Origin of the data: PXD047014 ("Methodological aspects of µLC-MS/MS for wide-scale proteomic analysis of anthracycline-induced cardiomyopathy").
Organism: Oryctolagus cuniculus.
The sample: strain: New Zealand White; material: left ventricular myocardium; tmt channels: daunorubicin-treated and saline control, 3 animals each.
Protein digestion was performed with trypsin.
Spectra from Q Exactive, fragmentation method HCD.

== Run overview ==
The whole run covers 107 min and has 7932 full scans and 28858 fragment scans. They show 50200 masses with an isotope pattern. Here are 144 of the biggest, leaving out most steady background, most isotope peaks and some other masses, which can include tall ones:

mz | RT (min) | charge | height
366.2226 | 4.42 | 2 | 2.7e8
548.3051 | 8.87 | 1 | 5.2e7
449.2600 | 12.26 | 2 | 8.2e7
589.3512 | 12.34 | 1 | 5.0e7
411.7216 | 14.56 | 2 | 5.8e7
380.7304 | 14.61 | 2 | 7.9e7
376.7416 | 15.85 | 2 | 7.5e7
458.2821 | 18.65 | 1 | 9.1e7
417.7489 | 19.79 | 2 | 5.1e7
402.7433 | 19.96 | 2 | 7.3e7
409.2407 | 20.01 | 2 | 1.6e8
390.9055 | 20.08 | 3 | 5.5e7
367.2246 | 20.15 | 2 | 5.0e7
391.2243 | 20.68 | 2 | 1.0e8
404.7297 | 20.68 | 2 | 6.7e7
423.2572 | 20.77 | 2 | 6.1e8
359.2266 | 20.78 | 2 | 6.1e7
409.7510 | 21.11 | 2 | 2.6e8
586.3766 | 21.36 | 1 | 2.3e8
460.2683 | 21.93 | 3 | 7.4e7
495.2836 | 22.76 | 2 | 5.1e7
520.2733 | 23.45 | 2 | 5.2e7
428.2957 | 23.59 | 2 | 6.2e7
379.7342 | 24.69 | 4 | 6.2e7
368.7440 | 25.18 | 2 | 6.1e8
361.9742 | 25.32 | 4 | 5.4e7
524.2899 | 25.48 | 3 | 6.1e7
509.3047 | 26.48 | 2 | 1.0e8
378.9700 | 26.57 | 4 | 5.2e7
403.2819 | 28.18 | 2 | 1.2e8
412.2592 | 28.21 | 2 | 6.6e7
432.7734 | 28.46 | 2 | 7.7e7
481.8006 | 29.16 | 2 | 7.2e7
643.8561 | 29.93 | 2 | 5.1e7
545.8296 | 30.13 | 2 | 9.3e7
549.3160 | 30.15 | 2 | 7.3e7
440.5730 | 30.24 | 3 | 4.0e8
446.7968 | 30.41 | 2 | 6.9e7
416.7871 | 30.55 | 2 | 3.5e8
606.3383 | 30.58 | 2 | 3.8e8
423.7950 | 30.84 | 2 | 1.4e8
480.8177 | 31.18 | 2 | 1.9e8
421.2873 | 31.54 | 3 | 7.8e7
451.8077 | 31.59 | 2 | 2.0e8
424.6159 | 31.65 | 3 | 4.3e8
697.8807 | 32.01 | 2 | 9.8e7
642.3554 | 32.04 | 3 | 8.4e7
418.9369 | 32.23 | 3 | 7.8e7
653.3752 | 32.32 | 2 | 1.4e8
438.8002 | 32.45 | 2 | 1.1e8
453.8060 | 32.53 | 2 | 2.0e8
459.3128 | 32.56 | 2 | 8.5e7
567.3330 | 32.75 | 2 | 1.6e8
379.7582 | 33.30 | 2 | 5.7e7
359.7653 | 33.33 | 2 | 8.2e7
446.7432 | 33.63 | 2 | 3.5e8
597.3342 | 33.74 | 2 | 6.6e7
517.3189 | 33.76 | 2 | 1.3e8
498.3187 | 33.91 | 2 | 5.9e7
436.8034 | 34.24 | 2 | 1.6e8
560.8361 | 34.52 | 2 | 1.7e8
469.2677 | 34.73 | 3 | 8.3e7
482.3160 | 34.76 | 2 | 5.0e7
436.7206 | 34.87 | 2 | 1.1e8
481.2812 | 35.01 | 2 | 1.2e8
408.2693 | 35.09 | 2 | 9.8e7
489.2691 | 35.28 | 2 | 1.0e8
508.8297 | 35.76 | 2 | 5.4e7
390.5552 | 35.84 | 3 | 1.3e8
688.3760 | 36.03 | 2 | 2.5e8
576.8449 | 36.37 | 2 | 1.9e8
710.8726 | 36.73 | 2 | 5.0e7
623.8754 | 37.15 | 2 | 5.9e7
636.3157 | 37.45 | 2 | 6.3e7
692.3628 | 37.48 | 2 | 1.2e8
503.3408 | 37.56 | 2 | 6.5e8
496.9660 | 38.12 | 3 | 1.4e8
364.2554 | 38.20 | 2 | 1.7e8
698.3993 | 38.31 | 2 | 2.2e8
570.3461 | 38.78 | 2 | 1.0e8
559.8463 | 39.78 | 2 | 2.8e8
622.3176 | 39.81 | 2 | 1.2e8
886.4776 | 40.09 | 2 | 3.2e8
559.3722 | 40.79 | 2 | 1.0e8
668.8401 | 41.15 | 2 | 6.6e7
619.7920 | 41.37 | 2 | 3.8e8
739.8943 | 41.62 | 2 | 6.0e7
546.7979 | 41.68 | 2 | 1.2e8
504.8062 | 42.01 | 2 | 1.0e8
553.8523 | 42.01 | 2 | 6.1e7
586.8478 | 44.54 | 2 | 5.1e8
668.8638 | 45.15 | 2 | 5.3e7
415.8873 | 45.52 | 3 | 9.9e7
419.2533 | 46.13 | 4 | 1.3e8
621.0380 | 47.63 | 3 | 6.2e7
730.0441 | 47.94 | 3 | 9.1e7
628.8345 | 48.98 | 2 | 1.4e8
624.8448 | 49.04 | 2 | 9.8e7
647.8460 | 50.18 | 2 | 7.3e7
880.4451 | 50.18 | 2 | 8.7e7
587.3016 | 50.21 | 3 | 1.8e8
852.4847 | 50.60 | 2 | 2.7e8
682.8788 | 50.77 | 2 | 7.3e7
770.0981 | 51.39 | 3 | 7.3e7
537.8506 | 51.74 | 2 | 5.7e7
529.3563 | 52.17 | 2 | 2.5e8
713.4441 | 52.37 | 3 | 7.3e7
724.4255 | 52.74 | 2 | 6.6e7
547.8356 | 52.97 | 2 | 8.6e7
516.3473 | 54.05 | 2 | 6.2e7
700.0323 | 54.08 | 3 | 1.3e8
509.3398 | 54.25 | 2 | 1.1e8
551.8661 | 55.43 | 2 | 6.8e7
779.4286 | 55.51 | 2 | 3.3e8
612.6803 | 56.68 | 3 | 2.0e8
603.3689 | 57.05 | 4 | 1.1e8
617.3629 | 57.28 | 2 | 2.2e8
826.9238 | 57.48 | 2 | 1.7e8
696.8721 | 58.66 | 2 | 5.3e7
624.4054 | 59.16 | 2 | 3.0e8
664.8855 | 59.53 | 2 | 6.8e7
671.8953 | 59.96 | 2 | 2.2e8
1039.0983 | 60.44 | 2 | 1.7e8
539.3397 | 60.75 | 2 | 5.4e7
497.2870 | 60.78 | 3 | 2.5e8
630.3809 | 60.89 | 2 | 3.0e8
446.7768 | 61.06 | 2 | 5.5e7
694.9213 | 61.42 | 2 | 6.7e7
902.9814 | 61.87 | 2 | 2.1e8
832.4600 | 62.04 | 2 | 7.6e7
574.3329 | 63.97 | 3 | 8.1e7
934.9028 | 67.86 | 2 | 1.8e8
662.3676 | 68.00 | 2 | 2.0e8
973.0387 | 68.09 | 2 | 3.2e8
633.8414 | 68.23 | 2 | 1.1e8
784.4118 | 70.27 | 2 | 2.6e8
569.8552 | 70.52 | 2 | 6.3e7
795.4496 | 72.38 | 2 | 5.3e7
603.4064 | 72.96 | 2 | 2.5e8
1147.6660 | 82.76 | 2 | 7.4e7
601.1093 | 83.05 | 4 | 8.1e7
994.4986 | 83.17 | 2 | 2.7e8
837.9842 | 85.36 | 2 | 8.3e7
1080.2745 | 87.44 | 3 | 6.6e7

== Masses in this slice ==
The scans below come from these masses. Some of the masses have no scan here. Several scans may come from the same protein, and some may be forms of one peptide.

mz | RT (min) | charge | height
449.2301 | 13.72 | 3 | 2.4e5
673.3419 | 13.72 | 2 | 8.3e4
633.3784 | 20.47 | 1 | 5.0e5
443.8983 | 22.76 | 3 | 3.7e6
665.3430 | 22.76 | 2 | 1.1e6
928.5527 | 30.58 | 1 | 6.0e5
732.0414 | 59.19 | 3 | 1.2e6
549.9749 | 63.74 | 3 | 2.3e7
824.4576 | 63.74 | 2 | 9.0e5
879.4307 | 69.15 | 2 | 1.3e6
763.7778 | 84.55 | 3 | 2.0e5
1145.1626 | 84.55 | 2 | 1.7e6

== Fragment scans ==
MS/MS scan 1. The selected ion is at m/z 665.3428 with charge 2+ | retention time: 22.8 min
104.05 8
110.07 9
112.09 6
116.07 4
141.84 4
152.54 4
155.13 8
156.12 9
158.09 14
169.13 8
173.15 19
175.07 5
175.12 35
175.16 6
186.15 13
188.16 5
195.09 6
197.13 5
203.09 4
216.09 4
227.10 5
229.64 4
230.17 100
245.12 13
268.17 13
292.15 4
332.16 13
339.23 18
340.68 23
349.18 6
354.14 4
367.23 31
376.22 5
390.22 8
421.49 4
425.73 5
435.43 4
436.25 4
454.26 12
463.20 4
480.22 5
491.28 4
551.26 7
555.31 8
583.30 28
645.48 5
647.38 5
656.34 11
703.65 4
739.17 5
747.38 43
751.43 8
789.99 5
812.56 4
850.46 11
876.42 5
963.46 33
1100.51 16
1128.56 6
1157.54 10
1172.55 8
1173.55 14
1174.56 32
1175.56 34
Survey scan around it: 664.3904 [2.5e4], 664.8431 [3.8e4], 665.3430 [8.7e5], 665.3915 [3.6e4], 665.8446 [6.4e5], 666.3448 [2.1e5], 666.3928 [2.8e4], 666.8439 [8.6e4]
Peaks accounted for: {"y1": 175.12, "y3": 349.18, "y4": 480.22, "y5": 551.26, "y7": 747.38, "y8": 876.42, "y9": 963.46, "b1": 367.23, "b2": 454.26, "b3": 583.30, "b5++": 390.22, "b6": 850.46, "b6++": 425.73, "y1-NH3": 158.09, "y2-NH3": 245.12, "y3-NH3": 332.16, "y4-NH3": 463.20, "b2-H2O": 436.25, "a1": 339.23, "a3": 555.31, "precursor-H2O++": 656.34, "internal PV-CO": 169.13, "internal SS": 175.07, "internal PV": 197.13, "internal AM": 203.09, "internal EP": 227.10, "internal PVA": 268.17, "Imm-M": 104.05, "Imm-H": 110.07, "Imm-R-NH3": 112.09, "tag ion": 230.17}
Hits:
  [+229.1629]-HSEPVAMSSR - 99%

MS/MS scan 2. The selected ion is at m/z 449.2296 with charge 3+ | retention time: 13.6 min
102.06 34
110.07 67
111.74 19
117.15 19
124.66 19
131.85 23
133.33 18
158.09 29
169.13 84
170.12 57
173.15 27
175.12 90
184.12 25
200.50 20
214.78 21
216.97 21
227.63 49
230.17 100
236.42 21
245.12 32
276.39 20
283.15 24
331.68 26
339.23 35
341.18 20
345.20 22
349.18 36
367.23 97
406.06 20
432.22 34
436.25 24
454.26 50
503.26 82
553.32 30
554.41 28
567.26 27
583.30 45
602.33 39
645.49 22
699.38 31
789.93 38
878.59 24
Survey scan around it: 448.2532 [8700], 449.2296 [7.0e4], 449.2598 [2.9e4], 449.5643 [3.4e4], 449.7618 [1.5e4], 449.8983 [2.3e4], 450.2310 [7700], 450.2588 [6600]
Relative to scan 1, the neutral mass is about 16.00 Da heavier. Recurring here: that scan's b1, b2, b3, y1 and y3. Moved by the same mass: that scan's y5 to 567.26.
Peaks accounted for: {"y1": 175.12, "y3": 349.18, "y5": 567.26, "b1": 367.23, "b1++": 184.12, "b2": 454.26, "b2++": 227.63, "b3": 583.30, "y1-NH3": 158.09, "y2-NH3": 245.12, "y4-CH4SO": 432.22, "y5-CH4SO": 503.26, "y6-CH4SO": 602.33, "y7-CH4SO": 699.38, "b2-H2O": 436.25, "b3-H2O++": 283.15, "b4-H2O++": 331.68, "a1": 339.23, "Imm-E": 102.06, "Imm-H": 110.07, "tag ion": 230.17}
Hits:
  [+229.1629]-HSEPVAM[+15.9949]SSR - 98%

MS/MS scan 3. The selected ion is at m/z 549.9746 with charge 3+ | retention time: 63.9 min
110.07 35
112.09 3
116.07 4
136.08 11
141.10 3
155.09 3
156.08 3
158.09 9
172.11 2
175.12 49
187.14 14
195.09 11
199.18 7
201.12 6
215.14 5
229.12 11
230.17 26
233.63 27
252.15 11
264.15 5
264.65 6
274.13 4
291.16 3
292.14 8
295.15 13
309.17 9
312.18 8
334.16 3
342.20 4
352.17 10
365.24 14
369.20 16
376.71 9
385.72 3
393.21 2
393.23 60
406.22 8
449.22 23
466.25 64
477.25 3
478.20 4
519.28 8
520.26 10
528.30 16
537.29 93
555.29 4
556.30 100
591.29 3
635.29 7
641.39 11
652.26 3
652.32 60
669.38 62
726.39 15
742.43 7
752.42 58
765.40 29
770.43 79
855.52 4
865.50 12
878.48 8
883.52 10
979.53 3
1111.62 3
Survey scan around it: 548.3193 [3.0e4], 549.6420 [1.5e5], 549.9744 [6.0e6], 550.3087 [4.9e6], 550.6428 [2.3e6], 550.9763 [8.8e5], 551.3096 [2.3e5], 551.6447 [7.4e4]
Peaks accounted for: {"y1": 175.12, "y2": 312.18, "y3": 369.20, "y4": 466.25, "y4++": 233.63, "y5": 537.29, "y6": 652.32, "y7": 765.40, "y8": 878.48, "y9": 979.53, "b1": 393.23, "b2": 556.30, "b3": 669.38, "b4": 770.43, "b5": 883.52, "b7": 1111.62, "y1-NH3": 158.09, "y2-NH3": 295.15, "y3-NH3": 352.17, "y4-NH3": 449.22, "y5-NH3": 520.26, "y6-NH3": 635.29, "b4-H2O": 752.42, "b5-H2O": 865.50, "a1": 365.24, "a2": 528.30, "a3": 641.39, "a4": 742.43, "a5": 855.52, "internal IT-CO": 187.14, "internal GH": 195.09, "internal ID-CO": 201.12, "internal IT": 215.14, "internal ID": 229.12, "internal PGH": 292.14, "internal IID": 342.20, "Imm-H": 110.07, "Imm-R-NH3": 112.09, "Imm-Y": 136.08, "tag ion": 230.17}
Hits:
  [+229.1629]-YYITIIDAPGHR - 99%

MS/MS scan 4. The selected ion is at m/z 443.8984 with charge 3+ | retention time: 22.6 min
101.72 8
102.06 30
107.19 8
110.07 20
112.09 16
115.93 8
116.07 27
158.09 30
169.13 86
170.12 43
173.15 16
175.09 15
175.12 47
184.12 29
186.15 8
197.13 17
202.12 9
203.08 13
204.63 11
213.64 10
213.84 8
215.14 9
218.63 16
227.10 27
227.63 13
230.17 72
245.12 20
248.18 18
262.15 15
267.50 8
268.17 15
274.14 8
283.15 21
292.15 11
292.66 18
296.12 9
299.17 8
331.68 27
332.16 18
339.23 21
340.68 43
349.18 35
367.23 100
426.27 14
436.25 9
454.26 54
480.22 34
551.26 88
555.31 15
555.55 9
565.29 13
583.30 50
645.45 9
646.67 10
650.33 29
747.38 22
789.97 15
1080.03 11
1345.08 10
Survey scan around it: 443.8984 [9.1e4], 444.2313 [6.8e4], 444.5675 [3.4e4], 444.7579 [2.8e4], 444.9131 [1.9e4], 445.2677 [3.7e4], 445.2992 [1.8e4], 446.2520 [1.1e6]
The same neutral mass as scan 1, in a different charge state and at about the same time. The peaks in common include scan 1's b1, b2, b3, y1, y3, y4, y5 and y7.
Peaks accounted for: {"y1": 175.12, "y2": 262.15, "y3": 349.18, "y4": 480.22, "y5": 551.26, "y6": 650.33, "y7": 747.38, "b1": 367.23, "b1++": 184.12, "b2": 454.26, "b2++": 227.63, "b3": 583.30, "b3++": 292.15, "b4++": 340.68, "y1-NH3": 158.09, "y2-NH3": 245.12, "y3-NH3": 332.16, "b2-H2O": 436.25, "b2-H2O++": 218.63, "b3-H2O": 565.29, "b3-H2O++": 283.15, "b4-H2O++": 331.68, "a1": 339.23, "a2": 426.27, "a3": 555.31, "internal PV-CO": 169.13, "internal AM-CO": 175.09, "internal PV": 197.13, "internal AM": 203.08, "internal EP": 227.10, "internal PVA": 268.17, "Imm-E": 102.06, "Imm-H": 110.07, "Imm-R-NH3": 112.09, "tag ion": 230.17}
Hits:
  [+229.1629]-HSEPVAMSSR - 99%

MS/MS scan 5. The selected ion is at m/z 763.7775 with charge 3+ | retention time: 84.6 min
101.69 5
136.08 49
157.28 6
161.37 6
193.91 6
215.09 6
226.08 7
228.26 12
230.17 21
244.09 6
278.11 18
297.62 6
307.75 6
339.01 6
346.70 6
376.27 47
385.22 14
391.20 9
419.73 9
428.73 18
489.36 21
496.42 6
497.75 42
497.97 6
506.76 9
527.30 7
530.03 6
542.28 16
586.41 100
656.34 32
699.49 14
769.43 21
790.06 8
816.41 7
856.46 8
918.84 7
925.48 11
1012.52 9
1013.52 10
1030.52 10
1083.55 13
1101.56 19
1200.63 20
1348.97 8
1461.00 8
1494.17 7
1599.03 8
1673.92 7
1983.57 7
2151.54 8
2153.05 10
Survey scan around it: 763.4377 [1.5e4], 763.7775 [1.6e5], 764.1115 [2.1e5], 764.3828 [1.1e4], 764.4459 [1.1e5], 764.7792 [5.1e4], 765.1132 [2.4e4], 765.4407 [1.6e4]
Peaks accounted for: {"y1": 376.27, "y2": 489.36, "y3": 586.41, "y4": 699.49, "b3": 527.30, "b4": 656.34, "b5": 769.43, "b6": 856.46, "b8": 1030.52, "b9": 1101.56, "b10": 1200.63, "b7-H2O": 925.48, "b8-H2O": 1012.52, "b9-H2O": 1083.55, "internal YN": 278.11, "internal YNL": 391.20, "Imm-Y": 136.08, "tag ion": 230.17, "b8-H2O isotope": 1013.52}
Hits:
  [+229.1629]-PEAELSSSAVYNLLPLK[+229.1629] - 99%

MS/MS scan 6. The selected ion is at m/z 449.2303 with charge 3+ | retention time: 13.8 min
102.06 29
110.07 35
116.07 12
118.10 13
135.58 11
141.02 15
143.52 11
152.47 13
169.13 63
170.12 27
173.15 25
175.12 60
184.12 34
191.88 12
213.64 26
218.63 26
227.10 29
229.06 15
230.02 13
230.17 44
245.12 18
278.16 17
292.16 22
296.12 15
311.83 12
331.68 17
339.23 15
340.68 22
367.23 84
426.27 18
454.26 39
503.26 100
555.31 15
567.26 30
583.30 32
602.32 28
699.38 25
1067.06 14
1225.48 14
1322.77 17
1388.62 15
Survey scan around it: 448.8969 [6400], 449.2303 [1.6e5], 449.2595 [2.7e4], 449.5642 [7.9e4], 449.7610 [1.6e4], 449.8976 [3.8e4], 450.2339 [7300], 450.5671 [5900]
Same precursor as scan 2 and at about the same time. The peaks in common include that scan's b1, b1++, b2, b3, y1 and y5.
Peaks accounted for: {"y1": 175.12, "y5": 567.26, "b1": 367.23, "b1++": 184.12, "b2": 454.26, "b3": 583.30, "b3++": 292.16, "b4++": 340.68, "y2-NH3": 245.12, "y5-CH4SO": 503.26, "y6-CH4SO": 602.32, "y7-CH4SO": 699.38, "b2-H2O++": 218.63, "b4-H2O++": 331.68, "a1": 339.23, "a2": 426.27, "a3": 555.31, "internal EP": 227.10, "Imm-E": 102.06, "Imm-H": 110.07, "tag ion": 230.17}
Hits:
  [+229.1629]-HSEPVAM[+15.9949]SSR - 98%

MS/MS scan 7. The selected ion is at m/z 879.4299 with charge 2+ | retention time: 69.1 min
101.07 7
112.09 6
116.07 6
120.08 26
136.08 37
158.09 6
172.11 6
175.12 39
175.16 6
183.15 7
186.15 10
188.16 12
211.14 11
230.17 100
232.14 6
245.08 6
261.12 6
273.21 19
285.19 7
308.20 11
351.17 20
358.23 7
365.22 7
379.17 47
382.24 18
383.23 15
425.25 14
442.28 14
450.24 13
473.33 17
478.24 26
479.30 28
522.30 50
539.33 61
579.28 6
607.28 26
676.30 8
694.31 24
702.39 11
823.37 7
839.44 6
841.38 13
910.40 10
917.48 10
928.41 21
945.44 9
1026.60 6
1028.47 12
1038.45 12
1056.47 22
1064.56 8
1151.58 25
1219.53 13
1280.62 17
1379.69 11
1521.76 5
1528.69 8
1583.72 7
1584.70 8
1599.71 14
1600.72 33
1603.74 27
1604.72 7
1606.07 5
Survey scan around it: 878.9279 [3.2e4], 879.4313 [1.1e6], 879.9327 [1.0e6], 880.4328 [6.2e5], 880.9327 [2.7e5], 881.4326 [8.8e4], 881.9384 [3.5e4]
Peaks accounted for: {"y1": 175.12, "y2": 232.14, "y4": 442.28, "y5": 539.33, "y6": 702.39, "y8": 917.48, "y9": 1064.56, "y10": 1151.58, "y11": 1280.62, "y12": 1379.69, "b1": 379.17, "b2": 478.24, "b3": 607.28, "b4": 694.31, "b5": 841.38, "b6": 928.41, "b7": 1056.47, "b8": 1219.53, "y1-NH3": 158.09, "y4-NH3": 425.25, "y5-NH3": 522.30, "b4-H2O": 676.30, "b5-H2O": 823.37, "b6-H2O": 910.40, "b7-H2O": 1038.45, "a1": 351.17, "a2": 450.24, "a3": 579.28, "a7": 1028.47, "internal PL-CO": 183.15, "internal PL": 211.14, "internal YP": 261.12, "internal PPL": 308.20, "internal PPLG": 365.22, "Imm-Q": 101.07, "Imm-R-NH3": 112.09, "Imm-F": 120.08, "Imm-Y": 136.08, "tag ion": 230.17}
Hits:
  [+229.1629]-C[+45.9877]VESFSQYPPLGR - 99%

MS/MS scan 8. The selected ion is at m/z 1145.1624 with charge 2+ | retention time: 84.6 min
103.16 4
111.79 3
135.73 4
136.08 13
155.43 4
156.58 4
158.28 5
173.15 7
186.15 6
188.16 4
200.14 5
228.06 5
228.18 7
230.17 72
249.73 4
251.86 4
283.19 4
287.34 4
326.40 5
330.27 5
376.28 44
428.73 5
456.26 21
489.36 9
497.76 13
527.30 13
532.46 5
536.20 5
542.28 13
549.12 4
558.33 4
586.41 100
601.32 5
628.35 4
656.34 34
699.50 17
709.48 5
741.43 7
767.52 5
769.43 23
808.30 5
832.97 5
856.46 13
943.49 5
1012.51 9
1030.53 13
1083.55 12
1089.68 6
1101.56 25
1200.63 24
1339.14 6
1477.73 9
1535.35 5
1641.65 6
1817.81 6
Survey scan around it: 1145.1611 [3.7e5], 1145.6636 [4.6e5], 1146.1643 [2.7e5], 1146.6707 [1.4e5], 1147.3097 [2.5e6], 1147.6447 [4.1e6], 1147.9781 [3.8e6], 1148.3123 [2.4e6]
Same neutral mass as scan 5, at another charge and at about the same time. The peaks in common include scan 5's b6, b8, b9, b10, y1, y2, y3 and y4.
Peaks accounted for: {"y1": 376.28, "y2": 489.36, "y3": 586.41, "y4": 699.50, "y7": 1089.68, "b2": 456.26, "b3": 527.30, "b4": 656.34, "b5": 769.43, "b6": 856.46, "b7": 943.49, "b8": 1030.53, "b9": 1101.56, "b10": 1200.63, "b12": 1477.73, "b8-H2O": 1012.51, "b9-H2O": 1083.55, "a4": 628.35, "a5": 741.43, "Imm-Y": 136.08, "tag ion": 230.17}
Hits:
  [+229.1629]-PEAELSSSAVYNLLPLK[+229.1629] - 99%

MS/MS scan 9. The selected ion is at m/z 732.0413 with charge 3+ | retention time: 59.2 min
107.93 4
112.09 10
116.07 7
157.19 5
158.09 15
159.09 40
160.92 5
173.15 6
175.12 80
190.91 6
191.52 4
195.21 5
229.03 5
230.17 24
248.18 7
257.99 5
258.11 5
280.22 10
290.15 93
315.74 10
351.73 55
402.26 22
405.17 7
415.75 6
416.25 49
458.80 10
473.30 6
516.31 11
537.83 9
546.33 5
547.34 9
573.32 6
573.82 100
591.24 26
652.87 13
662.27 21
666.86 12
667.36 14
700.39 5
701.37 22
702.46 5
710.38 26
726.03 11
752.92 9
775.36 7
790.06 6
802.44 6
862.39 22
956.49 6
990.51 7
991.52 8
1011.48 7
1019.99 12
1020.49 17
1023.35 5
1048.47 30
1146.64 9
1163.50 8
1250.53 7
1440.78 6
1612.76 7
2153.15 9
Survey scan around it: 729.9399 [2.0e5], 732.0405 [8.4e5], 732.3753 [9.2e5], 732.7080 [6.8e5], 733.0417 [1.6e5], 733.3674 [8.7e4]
Peaks accounted for: {"y1": 175.12, "y2": 290.15, "y3": 405.17, "y5": 591.24, "y6": 662.27, "y7": 775.36, "y8": 862.39, "y9": 1048.47, "y10": 1163.50, "y11": 1250.53, "b2": 702.46, "b2++": 351.73, "b3++": 416.25, "b5++": 516.31, "b6": 1146.64, "b6++": 573.82, "b7++": 666.86, "b8++": 710.38, "b10++": 802.44, "y1-NH3": 158.09, "b8-H2O++": 701.37, "precursor-H2O+++": 726.03, "internal AGE": 258.11, "Imm-R-NH3": 112.09, "Imm-W": 159.09, "tag ion": 230.17, "b7++ isotope": 667.36}
Hits:
  [+229.1629]-K[+229.1629]DELSDWSLAGEDDR - 99%

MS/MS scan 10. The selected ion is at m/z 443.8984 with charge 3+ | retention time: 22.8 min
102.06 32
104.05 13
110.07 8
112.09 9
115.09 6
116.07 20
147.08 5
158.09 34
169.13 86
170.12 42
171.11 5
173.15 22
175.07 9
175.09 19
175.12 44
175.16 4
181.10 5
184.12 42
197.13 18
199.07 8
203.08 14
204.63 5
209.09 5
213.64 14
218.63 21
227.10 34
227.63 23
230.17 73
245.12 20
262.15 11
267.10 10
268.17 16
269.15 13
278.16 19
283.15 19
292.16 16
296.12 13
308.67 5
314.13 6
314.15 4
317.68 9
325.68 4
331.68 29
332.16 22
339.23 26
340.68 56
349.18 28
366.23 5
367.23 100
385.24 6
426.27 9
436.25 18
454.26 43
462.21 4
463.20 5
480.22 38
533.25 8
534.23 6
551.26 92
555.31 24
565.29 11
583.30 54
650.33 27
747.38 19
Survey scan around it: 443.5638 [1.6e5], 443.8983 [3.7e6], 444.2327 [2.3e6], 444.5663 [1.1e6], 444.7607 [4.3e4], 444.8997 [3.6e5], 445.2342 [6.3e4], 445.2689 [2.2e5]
Same precursor as scan 4 and at about the same time. Shared peaks include scan 4's b4++, y1, y2, y3, y4, y5, y6 and y7.
Peaks accounted for: {"y1": 175.12, "y2": 262.15, "y3": 349.18, "y4": 480.22, "y5": 551.26, "y6": 650.33, "y7": 747.38, "b1": 367.23, "b1++": 184.12, "b2": 454.26, "b2++": 227.63, "b3": 583.30, "b3++": 292.16, "b4++": 340.68, "y1-NH3": 158.09, "y2-NH3": 245.12, "y3-NH3": 332.16, "y4-H2O": 462.21, "y4-NH3": 463.20, "y5-H2O": 533.25, "y5-NH3": 534.23, "b2-H2O": 436.25, "b2-H2O++": 218.63, "b3-H2O": 565.29, "b3-H2O++": 283.15, "b4-H2O++": 331.68, "a1": 339.23, "a2": 426.27, "a3": 555.31, "internal SS-CO": 147.08, "internal PV-CO": 169.13, "internal VA": 171.11, "internal SS": 175.07, "internal AM-CO": 175.09, "internal PV": 197.13, "internal AM": 203.08, "internal EP-H2O": 209.09, "internal EP": 227.10, "internal PVA": 268.17, "internal SEP-H2O": 296.12, "internal SEP": 314.13, "Imm-E": 102.06, "Imm-M": 104.05, "Imm-H": 110.07, "Imm-R-NH3": 112.09, "tag ion": 230.17}
Hits:
  [+229.1629]-HSEPVAMSSR - 99%

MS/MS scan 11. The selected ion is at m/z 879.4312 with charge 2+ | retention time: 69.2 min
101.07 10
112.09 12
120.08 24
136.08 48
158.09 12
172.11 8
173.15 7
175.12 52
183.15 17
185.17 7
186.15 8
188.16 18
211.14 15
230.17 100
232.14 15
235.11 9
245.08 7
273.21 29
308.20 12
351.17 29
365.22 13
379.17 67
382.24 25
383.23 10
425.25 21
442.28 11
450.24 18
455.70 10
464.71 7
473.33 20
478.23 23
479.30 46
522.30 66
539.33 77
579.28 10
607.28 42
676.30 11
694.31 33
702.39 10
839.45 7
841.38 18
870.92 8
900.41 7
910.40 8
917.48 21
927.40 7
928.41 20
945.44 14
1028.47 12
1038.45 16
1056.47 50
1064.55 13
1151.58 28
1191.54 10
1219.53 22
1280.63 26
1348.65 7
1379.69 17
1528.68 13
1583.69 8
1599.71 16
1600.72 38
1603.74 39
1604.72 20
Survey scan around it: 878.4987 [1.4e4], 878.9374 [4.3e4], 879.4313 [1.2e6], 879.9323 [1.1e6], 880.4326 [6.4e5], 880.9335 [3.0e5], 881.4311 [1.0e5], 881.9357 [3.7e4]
The same precursor as scan 7 and at about the same time. The peaks in common include scan 7's y4, y5, y6, y8, y9, y10, y11 and y12.
Peaks accounted for: {"y1": 175.12, "y2": 232.14, "y4": 442.28, "y5": 539.33, "y6": 702.39, "y8": 917.48, "y9": 1064.55, "y10": 1151.58, "y11": 1280.63, "y12": 1379.69, "b1": 379.17, "b2": 478.23, "b3": 607.28, "b4": 694.31, "b5": 841.38, "b6": 928.41, "b7": 1056.47, "b8": 1219.53, "y1-NH3": 158.09, "y4-NH3": 425.25, "y5-NH3": 522.30, "b4-H2O": 676.30, "b6-H2O": 910.40, "b7-H2O": 1038.45, "a1": 351.17, "a2": 450.24, "a3": 579.28, "a6": 900.41, "a7": 1028.47, "a8": 1191.54, "precursor-NH3++": 870.92, "internal PL-CO": 183.15, "internal PL": 211.14, "internal SF": 235.11, "internal PPL": 308.20, "internal PPLG": 365.22, "Imm-Q": 101.07, "Imm-R-NH3": 112.09, "Imm-F": 120.08, "Imm-Y": 136.08, "tag ion": 230.17}
Hits:
  [+229.1629]-C[+45.9877]VESFSQYPPLGR - 99%

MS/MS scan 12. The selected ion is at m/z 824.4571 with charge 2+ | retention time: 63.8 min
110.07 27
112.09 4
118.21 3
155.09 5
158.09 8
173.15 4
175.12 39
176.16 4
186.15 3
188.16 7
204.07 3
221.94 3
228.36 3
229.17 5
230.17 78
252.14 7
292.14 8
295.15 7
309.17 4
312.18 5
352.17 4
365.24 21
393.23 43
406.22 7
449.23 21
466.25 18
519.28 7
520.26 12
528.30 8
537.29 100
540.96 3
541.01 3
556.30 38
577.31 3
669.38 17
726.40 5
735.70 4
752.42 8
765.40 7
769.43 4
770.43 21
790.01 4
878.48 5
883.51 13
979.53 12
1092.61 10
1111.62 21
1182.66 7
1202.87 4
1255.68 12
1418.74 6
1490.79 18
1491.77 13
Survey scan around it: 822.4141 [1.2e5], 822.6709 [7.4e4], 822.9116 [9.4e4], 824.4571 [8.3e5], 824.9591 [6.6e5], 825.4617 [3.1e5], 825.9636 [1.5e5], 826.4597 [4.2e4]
The same neutral mass as scan 3, at another charge and at about the same time. Shared peaks include scan 3's b7, y1, y2, y4, y5, y7, y8 and y9.
Peaks accounted for: {"y1": 175.12, "y2": 312.18, "y4": 466.25, "y5": 537.29, "y7": 765.40, "y8": 878.48, "y9": 979.53, "y10": 1092.61, "y11": 1255.68, "b1": 393.23, "b2": 556.30, "b3": 669.38, "b4": 770.43, "b5": 883.51, "b7": 1111.62, "b8": 1182.66, "y1-NH3": 158.09, "y2-NH3": 295.15, "y3-NH3": 352.17, "y4-NH3": 449.23, "y5-NH3": 520.26, "b4-H2O": 752.42, "a1": 365.24, "a2": 528.30, "internal PGH": 292.14, "Imm-H": 110.07, "Imm-R-NH3": 112.09, "tag ion": 230.17}
Hits:
  [+229.1629]-YYITIIDAPGHR - 99%

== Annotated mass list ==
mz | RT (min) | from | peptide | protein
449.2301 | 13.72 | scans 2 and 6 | [+229.1629]-HSEPVAM[+15.9949]SSR | A2M
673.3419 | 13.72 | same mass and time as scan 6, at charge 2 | [+229.1629]-HSEPVAM[+15.9949]SSR | A2M
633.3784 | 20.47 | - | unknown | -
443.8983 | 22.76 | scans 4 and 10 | [+229.1629]-HSEPVAMSSR | A2M
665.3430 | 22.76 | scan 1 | [+229.1629]-HSEPVAMSSR | A2M
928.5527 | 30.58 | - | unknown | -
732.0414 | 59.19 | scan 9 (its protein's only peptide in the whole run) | [+229.1629]-K[+229.1629]DELSDWSLAGEDDR | FXR1 (rests on one peptide)
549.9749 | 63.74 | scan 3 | [+229.1629]-YYITIIDAPGHR | EEF1A2
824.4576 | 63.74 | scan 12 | [+229.1629]-YYITIIDAPGHR | EEF1A2
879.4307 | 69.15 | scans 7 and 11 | [+229.1629]-C[+45.9877]VESFSQYPPLGR | EEF1A2
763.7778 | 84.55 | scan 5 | [+229.1629]-PEAELSSSAVYNLLPLK[+229.1629] | A2M
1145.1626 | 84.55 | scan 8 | [+229.1629]-PEAELSSSAVYNLLPLK[+229.1629] | A2M

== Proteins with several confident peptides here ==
- Scans 1, 2, 4, 5, 6, 8 and 10: 2 peptides of Alpha-2-macroglobulin (A2M, G1SQ70). These scans cover residues 609-625 and 703-712 of its 1467 residues.
- Scans 3, 7, 11 and 12: 2 peptides of Elongation factor 1-alpha 2 (EEF1A2, Q71V39). These scans cover residues 85-96 and 411-423 of its 463 residues.